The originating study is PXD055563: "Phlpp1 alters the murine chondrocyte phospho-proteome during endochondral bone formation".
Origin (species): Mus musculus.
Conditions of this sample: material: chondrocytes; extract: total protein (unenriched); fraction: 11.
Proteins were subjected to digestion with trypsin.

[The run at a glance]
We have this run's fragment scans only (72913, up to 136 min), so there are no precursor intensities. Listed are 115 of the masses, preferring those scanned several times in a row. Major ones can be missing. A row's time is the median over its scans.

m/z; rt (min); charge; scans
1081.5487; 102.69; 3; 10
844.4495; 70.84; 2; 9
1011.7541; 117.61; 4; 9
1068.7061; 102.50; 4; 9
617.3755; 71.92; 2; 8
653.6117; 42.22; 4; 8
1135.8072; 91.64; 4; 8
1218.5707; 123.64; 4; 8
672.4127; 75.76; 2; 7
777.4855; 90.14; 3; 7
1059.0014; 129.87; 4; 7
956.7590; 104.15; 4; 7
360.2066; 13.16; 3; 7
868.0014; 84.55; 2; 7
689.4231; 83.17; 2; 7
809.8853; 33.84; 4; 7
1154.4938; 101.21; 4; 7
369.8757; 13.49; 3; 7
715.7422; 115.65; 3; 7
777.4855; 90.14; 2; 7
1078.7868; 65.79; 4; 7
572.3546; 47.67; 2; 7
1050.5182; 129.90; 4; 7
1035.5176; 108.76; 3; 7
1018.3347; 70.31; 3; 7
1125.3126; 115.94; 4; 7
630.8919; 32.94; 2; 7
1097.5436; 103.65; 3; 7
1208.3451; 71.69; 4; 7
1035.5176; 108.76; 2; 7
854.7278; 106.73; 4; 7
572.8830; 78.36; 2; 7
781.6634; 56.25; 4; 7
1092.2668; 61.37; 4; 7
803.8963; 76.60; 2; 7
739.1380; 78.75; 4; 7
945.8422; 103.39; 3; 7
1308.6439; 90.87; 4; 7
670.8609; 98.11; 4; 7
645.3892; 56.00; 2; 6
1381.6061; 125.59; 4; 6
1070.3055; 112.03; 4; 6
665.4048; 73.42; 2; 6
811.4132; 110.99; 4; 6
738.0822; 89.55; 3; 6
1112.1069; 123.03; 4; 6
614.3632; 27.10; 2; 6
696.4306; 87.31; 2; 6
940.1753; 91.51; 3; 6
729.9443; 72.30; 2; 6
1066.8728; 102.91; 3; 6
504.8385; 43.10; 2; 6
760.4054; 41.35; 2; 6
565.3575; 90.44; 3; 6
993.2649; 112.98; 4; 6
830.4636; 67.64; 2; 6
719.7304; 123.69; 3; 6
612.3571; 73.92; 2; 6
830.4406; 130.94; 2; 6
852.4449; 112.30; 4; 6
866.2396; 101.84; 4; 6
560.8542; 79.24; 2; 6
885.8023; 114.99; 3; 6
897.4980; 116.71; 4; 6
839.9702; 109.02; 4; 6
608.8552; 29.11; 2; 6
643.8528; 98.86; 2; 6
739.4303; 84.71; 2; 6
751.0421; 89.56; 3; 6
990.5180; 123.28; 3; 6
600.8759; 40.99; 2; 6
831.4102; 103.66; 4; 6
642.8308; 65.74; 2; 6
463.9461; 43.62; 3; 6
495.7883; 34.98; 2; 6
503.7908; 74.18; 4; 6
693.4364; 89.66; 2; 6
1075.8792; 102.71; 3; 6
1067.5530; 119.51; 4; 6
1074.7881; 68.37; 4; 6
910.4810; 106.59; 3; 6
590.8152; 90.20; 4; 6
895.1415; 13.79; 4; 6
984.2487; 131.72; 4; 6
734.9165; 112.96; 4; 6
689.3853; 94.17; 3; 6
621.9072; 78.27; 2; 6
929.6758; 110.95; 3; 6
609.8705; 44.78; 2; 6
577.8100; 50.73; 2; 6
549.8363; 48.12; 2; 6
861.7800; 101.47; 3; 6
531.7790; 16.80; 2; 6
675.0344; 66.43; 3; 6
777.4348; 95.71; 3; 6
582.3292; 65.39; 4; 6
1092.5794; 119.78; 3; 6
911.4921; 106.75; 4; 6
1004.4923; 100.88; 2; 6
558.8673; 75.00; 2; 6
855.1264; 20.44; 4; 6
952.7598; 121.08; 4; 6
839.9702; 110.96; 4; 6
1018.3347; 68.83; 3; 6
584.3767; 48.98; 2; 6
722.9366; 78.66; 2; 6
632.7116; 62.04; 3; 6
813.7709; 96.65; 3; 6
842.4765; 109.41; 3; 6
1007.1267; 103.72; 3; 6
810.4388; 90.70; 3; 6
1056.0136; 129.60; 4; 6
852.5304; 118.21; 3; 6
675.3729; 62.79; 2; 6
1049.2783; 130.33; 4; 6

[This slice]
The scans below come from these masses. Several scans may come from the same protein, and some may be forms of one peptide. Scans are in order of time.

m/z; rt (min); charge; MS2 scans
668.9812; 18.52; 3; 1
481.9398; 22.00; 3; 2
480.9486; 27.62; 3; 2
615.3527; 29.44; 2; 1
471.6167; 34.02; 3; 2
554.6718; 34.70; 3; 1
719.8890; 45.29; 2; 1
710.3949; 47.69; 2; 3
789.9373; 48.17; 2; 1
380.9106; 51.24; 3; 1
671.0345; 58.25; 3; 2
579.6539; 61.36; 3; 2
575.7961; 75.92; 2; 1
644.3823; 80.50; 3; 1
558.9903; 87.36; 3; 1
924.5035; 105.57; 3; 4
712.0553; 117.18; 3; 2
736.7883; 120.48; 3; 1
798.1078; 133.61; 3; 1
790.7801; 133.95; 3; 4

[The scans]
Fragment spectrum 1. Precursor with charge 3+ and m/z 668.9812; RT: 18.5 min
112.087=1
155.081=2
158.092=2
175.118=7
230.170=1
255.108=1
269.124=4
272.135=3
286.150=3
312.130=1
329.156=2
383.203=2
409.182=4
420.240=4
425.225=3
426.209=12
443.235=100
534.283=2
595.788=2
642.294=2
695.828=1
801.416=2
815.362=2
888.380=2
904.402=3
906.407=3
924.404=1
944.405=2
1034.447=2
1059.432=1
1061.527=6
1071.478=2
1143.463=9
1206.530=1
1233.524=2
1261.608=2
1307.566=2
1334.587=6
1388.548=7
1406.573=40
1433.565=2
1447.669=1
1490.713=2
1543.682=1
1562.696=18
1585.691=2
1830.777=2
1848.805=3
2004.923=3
Possible peptides:
  [+304.2071]-DNQRQDEAEGDPGNR (0.99)
Peak identities:
112.087  imm R-NH3
155.081  int PG
158.092  y1-NH3
175.118  y1
269.124  int PGN
272.135  y2-NH3
329.156  y3-NH3
420.240  b1
425.225  y4-H2O
426.209  y4-NH3
443.235  y4
534.283  b2
595.788  b7 2+
695.828  b9 2+
801.416  b4-NH3
815.362  y8
944.405  y9
1059.432  y10
1061.527  b6
1261.608  b8
1447.669  b10
1562.696  b11
1585.691  y14
2004.923  parent

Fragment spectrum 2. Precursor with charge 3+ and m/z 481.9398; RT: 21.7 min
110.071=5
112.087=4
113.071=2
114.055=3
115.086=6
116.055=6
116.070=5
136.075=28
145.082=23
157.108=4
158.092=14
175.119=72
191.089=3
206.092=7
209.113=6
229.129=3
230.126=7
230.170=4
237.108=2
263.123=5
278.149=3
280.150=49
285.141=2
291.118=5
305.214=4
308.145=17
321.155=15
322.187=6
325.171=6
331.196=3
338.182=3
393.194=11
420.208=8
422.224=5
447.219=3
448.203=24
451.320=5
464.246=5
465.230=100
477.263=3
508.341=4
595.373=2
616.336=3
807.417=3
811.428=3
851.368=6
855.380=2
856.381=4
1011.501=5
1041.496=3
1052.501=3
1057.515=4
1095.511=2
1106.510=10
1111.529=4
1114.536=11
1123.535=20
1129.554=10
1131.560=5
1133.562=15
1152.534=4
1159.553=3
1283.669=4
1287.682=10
Possible peptides:
  [+304.2071]-GDRESSGK[+304.2071] (0.90)
Peak identities:
112.087  imm R-NH3
305.214  cleaved tag
451.320  y1
477.263  b2
508.341  y2
595.373  y3
616.336  b3-NH3

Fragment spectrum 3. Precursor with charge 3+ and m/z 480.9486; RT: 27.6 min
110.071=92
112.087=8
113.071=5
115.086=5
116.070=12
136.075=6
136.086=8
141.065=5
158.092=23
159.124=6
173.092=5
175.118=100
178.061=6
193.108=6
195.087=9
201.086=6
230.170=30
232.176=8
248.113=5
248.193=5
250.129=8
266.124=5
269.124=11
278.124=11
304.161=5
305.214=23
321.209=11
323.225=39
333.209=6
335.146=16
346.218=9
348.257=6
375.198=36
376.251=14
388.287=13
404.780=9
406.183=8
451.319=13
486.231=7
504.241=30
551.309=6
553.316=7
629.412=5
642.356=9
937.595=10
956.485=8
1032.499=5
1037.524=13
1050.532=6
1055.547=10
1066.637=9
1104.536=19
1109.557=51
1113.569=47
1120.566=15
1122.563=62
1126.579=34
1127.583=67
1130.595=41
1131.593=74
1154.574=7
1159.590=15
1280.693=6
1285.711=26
Possible peptides:
  [+304.2071]-AK[+304.2071]EEAER (0.90)
Peak identities:
112.087  imm R-NH3
158.092  y1-NH3
175.118  y1
304.161  y2
305.214  cleaved tag
348.257  a1
375.198  y3
376.251  b1
404.780  b2 2+
486.231  y4-H2O
504.241  y4
937.595  b3
1066.637  b4

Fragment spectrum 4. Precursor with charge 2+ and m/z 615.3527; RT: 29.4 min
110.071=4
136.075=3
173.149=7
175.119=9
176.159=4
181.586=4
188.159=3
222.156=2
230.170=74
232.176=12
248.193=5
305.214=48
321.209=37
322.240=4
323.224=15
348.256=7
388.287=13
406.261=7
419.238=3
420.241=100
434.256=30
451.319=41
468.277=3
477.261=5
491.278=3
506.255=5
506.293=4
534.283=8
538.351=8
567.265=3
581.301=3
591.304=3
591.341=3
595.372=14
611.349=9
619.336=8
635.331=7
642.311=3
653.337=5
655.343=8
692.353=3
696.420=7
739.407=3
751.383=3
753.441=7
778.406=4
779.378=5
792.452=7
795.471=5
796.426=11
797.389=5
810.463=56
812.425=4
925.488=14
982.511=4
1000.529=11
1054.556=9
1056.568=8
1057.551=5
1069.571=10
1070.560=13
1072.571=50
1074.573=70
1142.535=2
Possible peptides:
  [+304.2071]-N[+0.9840]GGTGSK[+304.2071] (0.99)
Peak identities:
305.214  cleaved tag
420.241  b1
451.319  y1
477.261  b2
506.293  a3
534.283  b3
538.351  y2
595.372  y3
635.331  b4
692.353  b5
696.420  y4
753.441  y5
779.378  b6
792.452  y6-H2O
810.463  y6

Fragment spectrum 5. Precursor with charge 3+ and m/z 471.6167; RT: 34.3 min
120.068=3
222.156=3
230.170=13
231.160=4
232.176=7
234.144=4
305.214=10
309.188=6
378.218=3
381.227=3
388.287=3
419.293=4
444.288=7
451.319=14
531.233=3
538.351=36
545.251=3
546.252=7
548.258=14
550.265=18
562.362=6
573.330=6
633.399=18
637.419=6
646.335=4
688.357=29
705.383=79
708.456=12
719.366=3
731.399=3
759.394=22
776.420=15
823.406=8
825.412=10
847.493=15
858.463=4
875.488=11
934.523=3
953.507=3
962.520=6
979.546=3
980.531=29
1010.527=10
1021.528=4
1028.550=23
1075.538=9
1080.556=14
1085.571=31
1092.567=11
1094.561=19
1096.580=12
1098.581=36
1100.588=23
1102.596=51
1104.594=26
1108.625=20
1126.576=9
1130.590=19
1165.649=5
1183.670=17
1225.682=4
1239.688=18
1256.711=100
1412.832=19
Possible peptides:
  [+304.2071]-REDAVSK[+304.2071] (0.99)
Peak identities:
231.160  b1 2+
305.214  cleaved tag
451.319  y1
538.351  y2
562.362  a2
573.330  b2-NH3
637.419  y3
688.357  b3-NH3
705.383  b3
708.456  y4
759.394  b4-NH3
776.420  b4
847.493  a5
858.463  b5-NH3
875.488  b5
934.523  a6
962.520  b6
1412.832  parent

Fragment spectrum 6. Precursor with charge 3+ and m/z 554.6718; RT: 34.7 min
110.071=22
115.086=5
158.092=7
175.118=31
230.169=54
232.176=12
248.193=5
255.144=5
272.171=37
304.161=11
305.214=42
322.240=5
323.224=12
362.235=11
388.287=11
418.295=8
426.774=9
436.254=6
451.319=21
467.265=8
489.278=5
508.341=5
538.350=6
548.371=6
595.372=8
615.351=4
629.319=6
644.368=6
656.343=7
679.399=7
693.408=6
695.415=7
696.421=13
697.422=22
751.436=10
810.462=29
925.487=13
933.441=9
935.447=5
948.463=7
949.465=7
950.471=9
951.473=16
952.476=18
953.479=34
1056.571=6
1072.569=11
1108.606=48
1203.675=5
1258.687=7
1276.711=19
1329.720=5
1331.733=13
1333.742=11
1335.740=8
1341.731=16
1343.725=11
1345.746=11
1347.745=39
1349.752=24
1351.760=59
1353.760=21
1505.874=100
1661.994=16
Compared with scan 4, the neutral mass is about 432.30 Da heavier. The peaks in common include that scan's y1, y2, y3, y4 and y6.
Possible peptides:
  [+304.2071]-K[+304.2071]N[+0.9840]GGTGSK[+304.2071] (0.90)
Peak identities:
305.214  cleaved tag
426.774  b2 2+
451.319  y1
538.350  y2
595.372  y3
679.399  y4-NH3
696.421  y4
810.462  y6
925.487  y7
1661.994  parent

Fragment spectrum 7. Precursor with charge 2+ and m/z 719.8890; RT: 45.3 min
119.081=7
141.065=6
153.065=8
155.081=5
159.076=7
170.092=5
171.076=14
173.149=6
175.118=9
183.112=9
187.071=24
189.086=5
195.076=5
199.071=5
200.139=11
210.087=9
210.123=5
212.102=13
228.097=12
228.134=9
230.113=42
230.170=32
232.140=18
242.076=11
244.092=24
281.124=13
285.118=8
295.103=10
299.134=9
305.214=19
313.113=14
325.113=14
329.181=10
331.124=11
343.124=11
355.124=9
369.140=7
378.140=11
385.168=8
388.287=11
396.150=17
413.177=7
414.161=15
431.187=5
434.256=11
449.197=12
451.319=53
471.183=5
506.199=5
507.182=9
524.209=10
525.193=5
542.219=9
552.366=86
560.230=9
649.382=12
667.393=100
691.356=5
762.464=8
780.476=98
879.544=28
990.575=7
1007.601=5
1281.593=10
Possible peptides:
  ADGSTQVIDTK[+304.2071] (0.99)
Peak identities:
159.076  a2
171.076  int ST-H2O
187.071  b2
189.086  int ST
200.139  int QV-CO
212.102  int TQ-H2O
228.134  int QV
230.113  int TQ
244.092  b3
305.214  cleaved tag
313.113  b4-H2O
329.181  int TQV
331.124  b4
414.161  b5-H2O
451.319  y1
542.219  b6-H2O
552.366  y2
560.230  b6
649.382  y3-H2O
667.393  y3
762.464  y4-H2O
780.476  y4
879.544  y5
990.575  y6-NH3
1007.601  y6

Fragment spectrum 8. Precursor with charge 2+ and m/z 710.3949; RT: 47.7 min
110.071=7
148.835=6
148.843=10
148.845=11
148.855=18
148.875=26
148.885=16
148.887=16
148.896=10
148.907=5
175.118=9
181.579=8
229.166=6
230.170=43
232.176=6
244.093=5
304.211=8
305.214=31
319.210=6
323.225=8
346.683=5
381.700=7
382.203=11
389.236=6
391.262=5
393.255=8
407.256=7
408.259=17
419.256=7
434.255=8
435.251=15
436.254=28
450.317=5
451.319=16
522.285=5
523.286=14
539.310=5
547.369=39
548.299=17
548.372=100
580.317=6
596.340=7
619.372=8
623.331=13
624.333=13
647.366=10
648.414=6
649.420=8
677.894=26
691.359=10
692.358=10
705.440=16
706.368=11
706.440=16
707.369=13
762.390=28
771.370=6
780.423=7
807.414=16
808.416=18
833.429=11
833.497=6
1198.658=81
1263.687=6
Possible peptides:
  [+304.2071]-MSTM[+15.9949]TPK[+304.2071] (0.99)
Peak identities:
305.214  cleaved tag
408.259  a1
436.254  b1
451.319  y1
523.286  b2
548.372  y2
596.340  a3
624.333  b3
649.420  y3
707.369  b4-CH4SO
771.370  b4
808.416  b5-CH4SO

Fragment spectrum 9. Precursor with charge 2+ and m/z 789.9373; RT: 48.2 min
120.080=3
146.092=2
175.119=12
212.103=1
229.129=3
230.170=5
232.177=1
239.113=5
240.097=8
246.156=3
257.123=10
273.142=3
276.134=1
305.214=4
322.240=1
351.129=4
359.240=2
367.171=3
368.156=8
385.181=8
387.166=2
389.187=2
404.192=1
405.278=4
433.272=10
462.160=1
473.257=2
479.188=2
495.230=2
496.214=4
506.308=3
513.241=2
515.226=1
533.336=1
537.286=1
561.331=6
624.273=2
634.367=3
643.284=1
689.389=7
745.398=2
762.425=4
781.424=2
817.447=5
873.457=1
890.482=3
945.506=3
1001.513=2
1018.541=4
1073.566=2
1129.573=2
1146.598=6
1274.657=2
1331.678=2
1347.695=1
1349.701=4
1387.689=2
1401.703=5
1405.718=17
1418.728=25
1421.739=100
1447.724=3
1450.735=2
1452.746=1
Possible peptides:
  [+304.2071]-QQQQQQFLAR (0.99)
Peak identities:
120.080  imm F
175.119  y1
229.129  y2-NH3
246.156  y2
305.214  cleaved tag
359.240  y3
385.181  int QQQ
404.192  int QQF
405.278  a1
433.272  b1
506.308  y4
513.241  int QQQQ
533.336  a2
561.331  b2
634.367  y5
689.389  b3
745.398  y6-NH3
762.425  y6
781.424  parent-NH3 2+
817.447  b4
873.457  y7-NH3
890.482  y7
945.506  b5
1001.513  y8-NH3
1018.541  y8
1073.566  b6
1129.573  y9-NH3
1146.598  y9

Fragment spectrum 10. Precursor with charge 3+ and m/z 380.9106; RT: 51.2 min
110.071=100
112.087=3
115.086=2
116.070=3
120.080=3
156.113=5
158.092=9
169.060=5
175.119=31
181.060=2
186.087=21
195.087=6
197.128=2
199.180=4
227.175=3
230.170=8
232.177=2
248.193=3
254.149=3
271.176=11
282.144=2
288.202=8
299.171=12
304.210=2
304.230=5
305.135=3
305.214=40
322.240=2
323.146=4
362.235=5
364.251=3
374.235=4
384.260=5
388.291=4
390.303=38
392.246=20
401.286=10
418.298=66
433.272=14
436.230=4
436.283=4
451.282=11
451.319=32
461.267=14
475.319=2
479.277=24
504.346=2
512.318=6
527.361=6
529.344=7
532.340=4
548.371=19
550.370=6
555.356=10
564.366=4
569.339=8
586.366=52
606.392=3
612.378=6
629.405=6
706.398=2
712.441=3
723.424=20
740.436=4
Possible peptides:
  [+304.2071]-LHGQLLR (0.99)
Peak identities:
110.071  imm H
112.087  imm R-NH3
158.092  y1-NH3
175.119  y1
186.087  int GQ
195.087  int HG
199.180  int LL-CO
227.175  int LL
271.176  y2-NH3
288.202  y2
299.171  int GQL
305.214  cleaved tag
323.146  int HGQ
384.260  y3-NH3
390.303  a1
401.286  y3
418.298  b1
436.230  int HGQL
512.318  y4-NH3
527.361  a2
529.344  y4
555.356  b2
569.339  y5-NH3
586.366  y5
612.378  b3
706.398  y6-NH3
712.441  a4
723.424  y6
740.436  b4

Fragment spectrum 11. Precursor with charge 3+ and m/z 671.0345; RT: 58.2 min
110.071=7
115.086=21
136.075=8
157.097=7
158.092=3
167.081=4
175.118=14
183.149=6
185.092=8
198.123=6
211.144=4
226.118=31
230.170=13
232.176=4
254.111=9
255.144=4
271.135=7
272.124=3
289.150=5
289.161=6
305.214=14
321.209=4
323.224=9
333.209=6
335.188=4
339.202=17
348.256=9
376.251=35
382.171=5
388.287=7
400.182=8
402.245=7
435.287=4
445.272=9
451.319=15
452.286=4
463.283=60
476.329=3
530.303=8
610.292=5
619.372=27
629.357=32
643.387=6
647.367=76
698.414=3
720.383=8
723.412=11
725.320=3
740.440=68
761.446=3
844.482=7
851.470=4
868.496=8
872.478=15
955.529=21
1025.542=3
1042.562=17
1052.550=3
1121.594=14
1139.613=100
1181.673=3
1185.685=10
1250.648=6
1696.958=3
Possible peptides:
  [+304.2071]-ASPSPQPSSQPLQINR (0.99)
Peak identities:
157.097  int SP-CO
158.092  y1-NH3
167.081  int SP-H2O
175.118  y1
183.149  int PL-CO
185.092  int SP
198.123  int PQ-CO
211.144  int PL
226.118  int PQ
254.111  int SPS-H2O
272.124  int SPS
289.161  y2
305.214  cleaved tag
339.202  int QPL
348.256  a1
376.251  b1
400.182  int QPSS
402.245  y3
435.287  a2
445.272  b2-H2O
452.286  int PLQI
463.283  b2
530.303  y4
619.372  a4
629.357  b4-H2O
643.387  y5
647.367  b4
723.412  y6-NH3
740.440  y6
844.482  a6
851.470  y7-NH3
868.496  y7
872.478  b6
955.529  y8
1025.542  y9-NH3
1042.562  y9
1121.594  y10-H2O
1139.613  y10
1250.648  y11-NH3

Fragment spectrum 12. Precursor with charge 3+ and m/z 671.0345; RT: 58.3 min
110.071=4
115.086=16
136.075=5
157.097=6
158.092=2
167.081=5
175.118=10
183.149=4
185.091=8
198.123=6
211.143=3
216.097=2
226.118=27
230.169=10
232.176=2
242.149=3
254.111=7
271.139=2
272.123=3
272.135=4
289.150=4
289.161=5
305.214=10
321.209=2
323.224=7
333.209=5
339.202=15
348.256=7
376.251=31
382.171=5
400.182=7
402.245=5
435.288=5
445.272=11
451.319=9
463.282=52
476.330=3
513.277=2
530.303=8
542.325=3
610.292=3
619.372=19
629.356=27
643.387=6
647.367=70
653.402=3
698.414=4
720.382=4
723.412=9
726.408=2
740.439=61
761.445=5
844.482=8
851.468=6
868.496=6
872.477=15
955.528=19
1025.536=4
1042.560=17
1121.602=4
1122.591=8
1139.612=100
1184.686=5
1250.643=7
Same precursor as scan 11 and at about the same time. The peaks in common include that scan's y3, y4, y5, y6, y7, y8, y9 and y10.
Possible peptides:
  [+304.2071]-ASPSPQPSSQPLQINR (0.99)
Peak identities:
157.097  int SP-CO
158.092  y1-NH3
167.081  int SP-H2O
175.118  y1
183.149  int PL-CO
185.091  int SP
198.123  int PQ-CO
211.143  int PL
216.097  int SQ
226.118  int PQ
242.149  int LQ
254.111  int SPS-H2O
272.123  int SPS
272.135  y2-NH3
289.161  y2
305.214  cleaved tag
339.202  int QPL
348.256  a1
376.251  b1
400.182  int QPSS
402.245  y3
435.288  a2
445.272  b2-H2O
463.282  b2
513.277  y4-NH3
530.303  y4
542.325  b3-H2O
619.372  a4
629.356  b4-H2O
643.387  y5
647.367  b4
723.412  y6-NH3
726.408  b5-H2O
740.439  y6
844.482  a6
851.468  y7-NH3
868.496  y7
872.477  b6
955.528  y8
1025.536  y9-NH3
1042.560  y9
1121.602  y10-H2O
1122.591  y10-NH3
1139.612  y10
1250.643  y11-NH3

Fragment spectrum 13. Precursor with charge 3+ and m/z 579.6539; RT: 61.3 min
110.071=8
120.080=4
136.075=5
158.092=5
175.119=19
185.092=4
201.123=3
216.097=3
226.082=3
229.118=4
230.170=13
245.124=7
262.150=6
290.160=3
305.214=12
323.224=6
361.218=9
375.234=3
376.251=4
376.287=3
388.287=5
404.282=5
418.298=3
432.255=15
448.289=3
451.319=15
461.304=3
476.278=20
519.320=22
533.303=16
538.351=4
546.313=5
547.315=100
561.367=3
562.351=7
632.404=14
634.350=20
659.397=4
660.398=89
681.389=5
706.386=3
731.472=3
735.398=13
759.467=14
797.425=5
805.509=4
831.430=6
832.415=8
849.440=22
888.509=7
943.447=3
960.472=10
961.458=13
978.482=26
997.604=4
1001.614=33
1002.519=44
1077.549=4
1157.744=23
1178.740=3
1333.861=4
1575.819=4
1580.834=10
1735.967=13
Possible peptides:
  [+304.2071]-GGGALVENTTTGLSR (0.99)
Peak identities:
158.092  y1-NH3
175.119  y1
201.123  int LS
216.097  int NT
229.118  int VE
245.124  y2-NH3
262.150  y2
305.214  cleaved tag
375.234  y3
432.255  y4
476.278  b3
519.320  a4
533.303  y5
547.315  b4
632.404  a5
634.350  y6
660.398  b5
731.472  a6
735.398  y7
759.467  b6
831.430  y8-H2O
832.415  y8-NH3
849.440  y8
888.509  b7
960.472  y9-H2O
961.458  y9-NH3
978.482  y9
1077.549  y10

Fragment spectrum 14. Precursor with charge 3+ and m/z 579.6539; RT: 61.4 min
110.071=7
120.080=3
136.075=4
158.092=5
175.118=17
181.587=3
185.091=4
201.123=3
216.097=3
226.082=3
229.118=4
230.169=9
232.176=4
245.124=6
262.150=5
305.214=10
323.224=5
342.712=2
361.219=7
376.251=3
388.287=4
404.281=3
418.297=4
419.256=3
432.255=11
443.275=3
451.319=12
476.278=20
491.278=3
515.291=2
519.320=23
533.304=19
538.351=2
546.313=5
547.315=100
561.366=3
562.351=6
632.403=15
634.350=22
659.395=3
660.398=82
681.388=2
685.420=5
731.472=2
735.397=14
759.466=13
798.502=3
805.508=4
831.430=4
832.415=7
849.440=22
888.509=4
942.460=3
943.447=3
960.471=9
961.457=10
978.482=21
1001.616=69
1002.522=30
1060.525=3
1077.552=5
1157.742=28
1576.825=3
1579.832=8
Same precursor as scan 13 and at about the same time. Shared peaks include that scan's y2, y4, y5, y6, y7, y8, y9 and y10.
Possible peptides:
  [+304.2071]-GGGALVENTTTGLSR (0.99)
Peak identities:
158.092  y1-NH3
175.118  y1
201.123  int LS
216.097  int NT
229.118  int VE
245.124  y2-NH3
262.150  y2
305.214  cleaved tag
419.256  b2
432.255  y4
476.278  b3
515.291  y5-H2O
519.320  a4
533.304  y5
547.315  b4
632.403  a5
634.350  y6
660.398  b5
731.472  a6
735.397  y7
759.466  b6
831.430  y8-H2O
832.415  y8-NH3
849.440  y8
888.509  b7
960.471  y9-H2O
961.457  y9-NH3
978.482  y9
1060.525  y10-NH3
1077.552  y10

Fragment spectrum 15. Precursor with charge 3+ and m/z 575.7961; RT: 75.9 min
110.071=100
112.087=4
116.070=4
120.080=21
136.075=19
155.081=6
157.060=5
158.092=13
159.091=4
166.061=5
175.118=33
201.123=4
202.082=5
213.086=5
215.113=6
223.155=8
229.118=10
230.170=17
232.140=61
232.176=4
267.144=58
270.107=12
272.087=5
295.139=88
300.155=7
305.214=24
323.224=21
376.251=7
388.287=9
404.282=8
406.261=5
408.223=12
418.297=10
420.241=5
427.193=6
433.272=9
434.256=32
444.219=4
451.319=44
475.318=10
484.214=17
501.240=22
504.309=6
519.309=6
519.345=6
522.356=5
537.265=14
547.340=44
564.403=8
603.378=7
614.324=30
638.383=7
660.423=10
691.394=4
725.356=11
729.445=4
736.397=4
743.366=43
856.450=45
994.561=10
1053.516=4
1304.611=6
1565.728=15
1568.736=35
Possible peptides: unknown

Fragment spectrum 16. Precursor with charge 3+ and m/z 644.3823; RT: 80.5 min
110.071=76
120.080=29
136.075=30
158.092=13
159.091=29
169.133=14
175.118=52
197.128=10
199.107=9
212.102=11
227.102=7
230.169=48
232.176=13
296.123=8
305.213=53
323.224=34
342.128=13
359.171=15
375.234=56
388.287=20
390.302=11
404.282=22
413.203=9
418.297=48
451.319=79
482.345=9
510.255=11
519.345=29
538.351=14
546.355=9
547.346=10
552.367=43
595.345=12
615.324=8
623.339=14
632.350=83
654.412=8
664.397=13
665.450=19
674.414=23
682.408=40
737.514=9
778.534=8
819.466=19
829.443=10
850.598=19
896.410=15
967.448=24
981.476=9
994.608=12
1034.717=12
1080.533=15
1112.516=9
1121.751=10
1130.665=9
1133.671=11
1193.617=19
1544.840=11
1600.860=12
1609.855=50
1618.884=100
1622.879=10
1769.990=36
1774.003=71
Possible peptides: unknown

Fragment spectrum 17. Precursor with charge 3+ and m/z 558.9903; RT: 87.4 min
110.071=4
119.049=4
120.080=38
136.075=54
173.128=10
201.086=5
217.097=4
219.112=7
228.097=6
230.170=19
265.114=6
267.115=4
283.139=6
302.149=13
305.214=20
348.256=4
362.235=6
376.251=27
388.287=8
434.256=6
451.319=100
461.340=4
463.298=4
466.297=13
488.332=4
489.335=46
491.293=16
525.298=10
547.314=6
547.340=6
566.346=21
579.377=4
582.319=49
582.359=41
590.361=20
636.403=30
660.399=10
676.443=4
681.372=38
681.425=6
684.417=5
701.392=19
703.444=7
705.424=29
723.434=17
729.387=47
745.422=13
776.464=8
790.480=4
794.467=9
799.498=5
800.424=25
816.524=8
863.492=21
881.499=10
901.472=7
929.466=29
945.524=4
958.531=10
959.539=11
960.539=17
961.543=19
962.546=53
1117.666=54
Possible peptides:
  [+304.2071]-AIFSASIDDK[+304.2071] (0.99)
Peak identities:
120.080  imm F
305.214  cleaved tag
348.256  a1
376.251  b1
451.319  y1
461.340  a2
489.335  b2
566.346  y2
636.403  b3
681.372  y3
705.424  b4-H2O
723.434  b4
776.464  b5-H2O
794.467  b5
863.492  b6-H2O
881.499  b6

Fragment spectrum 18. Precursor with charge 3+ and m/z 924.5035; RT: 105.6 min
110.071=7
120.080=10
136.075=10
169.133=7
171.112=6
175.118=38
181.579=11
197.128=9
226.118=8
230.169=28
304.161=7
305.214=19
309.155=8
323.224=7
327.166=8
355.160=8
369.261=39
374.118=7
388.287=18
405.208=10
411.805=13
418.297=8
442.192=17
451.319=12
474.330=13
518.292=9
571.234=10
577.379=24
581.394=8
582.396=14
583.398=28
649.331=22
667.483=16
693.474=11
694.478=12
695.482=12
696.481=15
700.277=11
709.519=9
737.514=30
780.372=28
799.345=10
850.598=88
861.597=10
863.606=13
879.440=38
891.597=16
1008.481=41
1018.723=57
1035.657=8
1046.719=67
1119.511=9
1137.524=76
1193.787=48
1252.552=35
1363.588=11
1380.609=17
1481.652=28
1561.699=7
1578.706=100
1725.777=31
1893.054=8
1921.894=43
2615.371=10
Possible peptides:
  [+304.2071]-K[+304.2071]LPVFPTQDEEVMMLTER (0.99)
Peak identities:
120.080  imm F
169.133  int PV-CO
175.118  y1
197.128  int PV
304.161  y2
305.214  cleaved tag
309.155  int PTQ-H2O
327.166  int PTQ
369.261  b1 2+
374.118  int DEE
405.208  y3
442.192  int PTQD
474.330  b3 2+
518.292  y4
571.234  int PTQDE
649.331  y5
700.277  int PTQDEE
709.519  a1
737.514  b1
780.372  y6
850.598  b2
879.440  y7
1008.481  y8
1018.723  a4
1046.719  b4
1119.511  y9-H2O
1137.524  y9
1193.787  b5
1252.552  y10
1363.588  y11-NH3
1380.609  y11
1481.652  y12
1578.706  y13
1725.777  y14
1893.054  b11
1921.894  y16

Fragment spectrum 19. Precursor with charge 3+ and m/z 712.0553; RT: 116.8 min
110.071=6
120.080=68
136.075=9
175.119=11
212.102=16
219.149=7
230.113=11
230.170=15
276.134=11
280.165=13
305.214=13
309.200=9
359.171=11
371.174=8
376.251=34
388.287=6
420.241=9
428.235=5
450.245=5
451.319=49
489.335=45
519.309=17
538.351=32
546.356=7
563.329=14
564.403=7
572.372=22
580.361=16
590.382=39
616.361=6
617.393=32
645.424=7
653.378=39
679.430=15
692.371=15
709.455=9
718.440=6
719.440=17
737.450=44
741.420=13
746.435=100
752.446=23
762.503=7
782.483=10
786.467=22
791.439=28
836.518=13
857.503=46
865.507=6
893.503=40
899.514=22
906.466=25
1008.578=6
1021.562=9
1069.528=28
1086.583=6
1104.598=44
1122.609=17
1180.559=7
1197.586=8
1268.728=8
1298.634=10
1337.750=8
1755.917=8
Possible peptides:
  [+304.2071]-AITFVTQYDVELFQR (0.99)
Peak identities:
120.080  imm F
136.075  imm Y
175.119  y1
305.214  cleaved tag
376.251  b1
450.245  y3
489.335  b2
563.329  y4
572.372  b3-H2O
590.382  b3
692.371  y5
709.455  a4
719.440  b4-H2O
737.450  b4
791.439  y6
836.518  b5
906.466  y7
1069.528  y8
1180.559  y9-NH3
1197.586  y9
1298.634  y10
Probable co-eluting peptide: [+304.2071]-AIQEFQTLFVDSK[+304.2071] (3+), giving y1 451.319, y2 538.351, b3 617.393, y3 653.378, b4 746.435, y4 752.446, b5 893.503, y5 899.514, b6 1021.562, b7 1122.609

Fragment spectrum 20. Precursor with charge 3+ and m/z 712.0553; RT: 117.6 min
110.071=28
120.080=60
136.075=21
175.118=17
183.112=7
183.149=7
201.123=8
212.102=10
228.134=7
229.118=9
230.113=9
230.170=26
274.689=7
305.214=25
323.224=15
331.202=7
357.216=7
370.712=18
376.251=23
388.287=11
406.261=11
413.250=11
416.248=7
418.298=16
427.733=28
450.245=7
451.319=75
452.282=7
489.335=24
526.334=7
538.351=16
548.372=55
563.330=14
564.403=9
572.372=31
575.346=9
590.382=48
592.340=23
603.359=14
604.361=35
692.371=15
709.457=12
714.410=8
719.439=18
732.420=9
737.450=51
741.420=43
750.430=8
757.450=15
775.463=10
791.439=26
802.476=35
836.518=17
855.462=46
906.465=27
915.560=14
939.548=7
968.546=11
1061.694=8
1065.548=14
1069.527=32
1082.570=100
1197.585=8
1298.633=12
Same precursor as scan 19. The peaks in common include scan 19's y3, y4, y5, y6, y7, y8, y9 and y10.
Possible peptides:
  [+304.2071]-AITFVTQYDVELFQR (0.99)
Peak identities:
120.080  imm F
136.075  imm Y
175.118  y1
305.214  cleaved tag
376.251  b1
450.245  y3
489.335  b2
563.330  y4
572.372  b3-H2O
590.382  b3
692.371  y5
709.457  a4
719.439  b4-H2O
737.450  b4
791.439  y6
836.518  b5
906.465  y7
1069.527  y8
1197.585  y9
1298.633  y10

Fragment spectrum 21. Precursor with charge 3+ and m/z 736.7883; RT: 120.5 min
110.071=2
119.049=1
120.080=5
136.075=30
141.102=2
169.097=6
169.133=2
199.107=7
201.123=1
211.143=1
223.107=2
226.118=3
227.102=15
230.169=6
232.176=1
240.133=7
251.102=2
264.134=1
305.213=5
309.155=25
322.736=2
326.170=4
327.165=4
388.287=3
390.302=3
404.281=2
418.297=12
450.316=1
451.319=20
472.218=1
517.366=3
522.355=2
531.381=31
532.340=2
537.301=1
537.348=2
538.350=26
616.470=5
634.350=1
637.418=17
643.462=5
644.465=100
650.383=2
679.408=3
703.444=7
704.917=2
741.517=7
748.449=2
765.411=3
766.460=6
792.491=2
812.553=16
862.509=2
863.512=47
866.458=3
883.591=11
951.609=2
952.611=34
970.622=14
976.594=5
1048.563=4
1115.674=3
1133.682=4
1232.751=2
Possible peptides:
  [+304.2071]-LLIPAASYVLPEVSK[+304.2071] (0.99)
Peak identities:
136.075  imm Y
141.102  int PA-CO
169.097  int PA
199.107  int PE-CO
211.143  int IP
223.107  int SY-CO
227.102  int PE
240.133  int PAA
251.102  int SY
305.213  cleaved tag
326.170  int PEV
327.165  int PAAS
390.302  a1
418.297  b1
451.319  y1
531.381  b2
538.350  y2
616.470  a3
637.418  y3
644.465  b3
741.517  b4
748.449  y4-H2O
766.460  y4
812.553  b5
863.512  y5
883.591  b6
952.611  b7-H2O
970.622  b7
976.594  y6
1115.674  b8-H2O
1133.682  b8
1232.751  b9

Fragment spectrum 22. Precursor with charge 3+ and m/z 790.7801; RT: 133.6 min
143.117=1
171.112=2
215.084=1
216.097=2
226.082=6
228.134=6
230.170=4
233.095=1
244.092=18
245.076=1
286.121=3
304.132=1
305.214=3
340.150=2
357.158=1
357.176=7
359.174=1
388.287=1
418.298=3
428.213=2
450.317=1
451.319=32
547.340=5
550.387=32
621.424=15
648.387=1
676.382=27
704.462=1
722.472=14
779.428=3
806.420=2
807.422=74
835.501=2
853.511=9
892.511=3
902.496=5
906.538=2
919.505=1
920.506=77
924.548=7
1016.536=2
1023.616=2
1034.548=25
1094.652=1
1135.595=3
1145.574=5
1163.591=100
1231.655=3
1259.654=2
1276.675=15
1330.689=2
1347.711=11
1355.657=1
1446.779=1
Possible peptides:
  [+304.2071]-LEEMINELAVAMTAVK[+304.2071] (0.99)
Peak identities:
143.117  int AV-CO
171.112  int AV
215.084  int MT-H2O
216.097  int NE-CO
226.082  int NE-H2O
228.134  int IN
233.095  int MT
244.092  int NE
286.121  int AMT-H2O
304.132  int AMT
305.214  cleaved tag
357.176  int INE
359.174  int MIN
418.298  b1
428.213  int NELA
451.319  y1
547.340  b2
550.387  y2
621.424  y3
648.387  a3
676.382  b3
704.462  y4-H2O
722.472  y4
779.428  a4
807.422  b4
835.501  y5-H2O
853.511  y5
892.511  a5
902.496  b5-H2O
906.538  y6-H2O
920.506  b5
924.548  y6
1016.536  b6-H2O
1023.616  y7
1034.548  b6
1094.652  y8
1135.595  a7
1145.574  b7-H2O
1163.591  b7
1259.654  b8-NH3
1276.675  b8
1330.689  b9-NH3
1347.711  b9
1446.779  b10

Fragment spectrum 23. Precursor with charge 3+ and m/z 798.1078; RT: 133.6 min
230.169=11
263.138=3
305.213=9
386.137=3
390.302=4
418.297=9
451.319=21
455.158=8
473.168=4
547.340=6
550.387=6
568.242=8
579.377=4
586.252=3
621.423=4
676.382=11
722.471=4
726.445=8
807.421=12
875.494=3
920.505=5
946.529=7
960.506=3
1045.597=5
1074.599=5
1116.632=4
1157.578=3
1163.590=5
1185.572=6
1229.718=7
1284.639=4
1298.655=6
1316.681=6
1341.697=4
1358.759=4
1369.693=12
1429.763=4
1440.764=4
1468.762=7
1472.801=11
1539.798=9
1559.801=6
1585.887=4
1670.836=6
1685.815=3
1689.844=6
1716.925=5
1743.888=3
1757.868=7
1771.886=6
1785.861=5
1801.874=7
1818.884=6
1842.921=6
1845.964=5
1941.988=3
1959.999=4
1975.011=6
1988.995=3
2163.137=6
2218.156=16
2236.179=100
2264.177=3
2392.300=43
Against scan 22, the neutral mass is about 21.98 Da heavier. The peaks in common include that scan's b2, b3, b4, b5, y1, y2, y3 and y4. Moved by the same mass: scan 22's b7 to 1185.572, b8 to 1298.655, b9 to 1369.693, b10 to 1468.762.
Possible peptides:
  [+304.2071]-LEEMINELAVAMTAVK[+304.2071] plus a sodium ion in place of a proton (+21.982 Da), site not determined (0.90)
Peak identities:
305.213  cleaved tag
390.302  a1
418.297  b1
451.319  y1
547.340  b2
550.387  y2
621.423  y3
676.382  b3
722.471  y4
807.421  b4
920.505  b5
1157.578  a7
1185.572  b7
1298.655  b8
1341.697  a9
1358.759  y10
1369.693  b9
1440.764  a10
1468.762  b10
1472.801  y11
1539.798  b11
1585.887  y12
1670.836  b12
1716.925  y13
1743.888  a13
1771.886  b13
1842.921  b14
1845.964  y14
1941.988  b15
1975.011  y15
2392.300  parent

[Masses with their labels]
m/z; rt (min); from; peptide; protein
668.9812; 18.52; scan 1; [+304.2071]-DNQRQDEAEGDPGNR; Golim4
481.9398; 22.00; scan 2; [+304.2071]-GDRESSGK[+304.2071]; Tmed2
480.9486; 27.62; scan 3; [+304.2071]-AK[+304.2071]EEAER; -
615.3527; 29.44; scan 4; [+304.2071]-N[+0.9840]GGTGSK[+304.2071]; Drap1
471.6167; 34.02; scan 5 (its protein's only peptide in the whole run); [+304.2071]-REDAVSK[+304.2071]; Ssr3 (rests on one peptide)
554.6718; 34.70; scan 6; [+304.2071]-K[+304.2071]N[+0.9840]GGTGSK[+304.2071]; Drap1
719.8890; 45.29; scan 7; ADGSTQVIDTK[+304.2071]; Dld
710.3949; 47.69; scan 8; [+304.2071]-MSTM[+15.9949]TPK[+304.2071]; Tmed2
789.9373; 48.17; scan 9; [+304.2071]-QQQQQQFLAR; Golim4
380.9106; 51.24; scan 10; [+304.2071]-LHGQLLR; Golim4
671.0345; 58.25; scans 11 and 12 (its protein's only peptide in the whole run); [+304.2071]-ASPSPQPSSQPLQINR; Eml4 (rests on one peptide)
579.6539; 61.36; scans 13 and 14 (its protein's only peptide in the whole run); [+304.2071]-GGGALVENTTTGLSR; Pter (rests on one peptide)
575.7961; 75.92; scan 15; no label; -
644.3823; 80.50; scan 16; no label; -
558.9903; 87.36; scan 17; [+304.2071]-AIFSASIDDK[+304.2071]; Vldlr
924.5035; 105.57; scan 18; [+304.2071]-K[+304.2071]LPVFPTQDEEVMMLTER; Ddx47
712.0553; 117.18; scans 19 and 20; [+304.2071]-AITFVTQYDVELFQR; Ddx47
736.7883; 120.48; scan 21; [+304.2071]-LLIPAASYVLPEVSK[+304.2071]; Eif2b4
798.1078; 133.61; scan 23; [+304.2071]-LEEMINELAVAMTAVK[+304.2071] plus a sodium ion in place of a proton (+21.982 Da), site not determined; Tmed2
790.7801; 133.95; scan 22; [+304.2071]-LEEMINELAVAMTAVK[+304.2071]; Tmed2

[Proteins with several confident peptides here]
- Scans 1, 9 and 10: 3 peptides of Golgi integral membrane protein 4 (Golim4, Q8BXA1). These scans cover residues 402-418 and 472-486 of its 655 residues.
- Scans 2, 8, 22 and 23: 3 peptides of Transmembrane emp24 domain-containing protein 2 (Tmed2, Q9R0Q3). These scans cover residues 72-79, 98-104 and 130-145 of its 201 residues.
- Scans 4 and 6: 2 peptides of Dr1-associated corepressor (Drap1, Q9D6N5). These scans cover residues 120-127 of its 205 residues.
- Scans 18, 19 and 20: 2 peptides of Probable ATP-dependent RNA helicase DDX47 (Ddx47, Q9CWX9). These scans cover residues 363-377 and 385-402 of its 455 residues.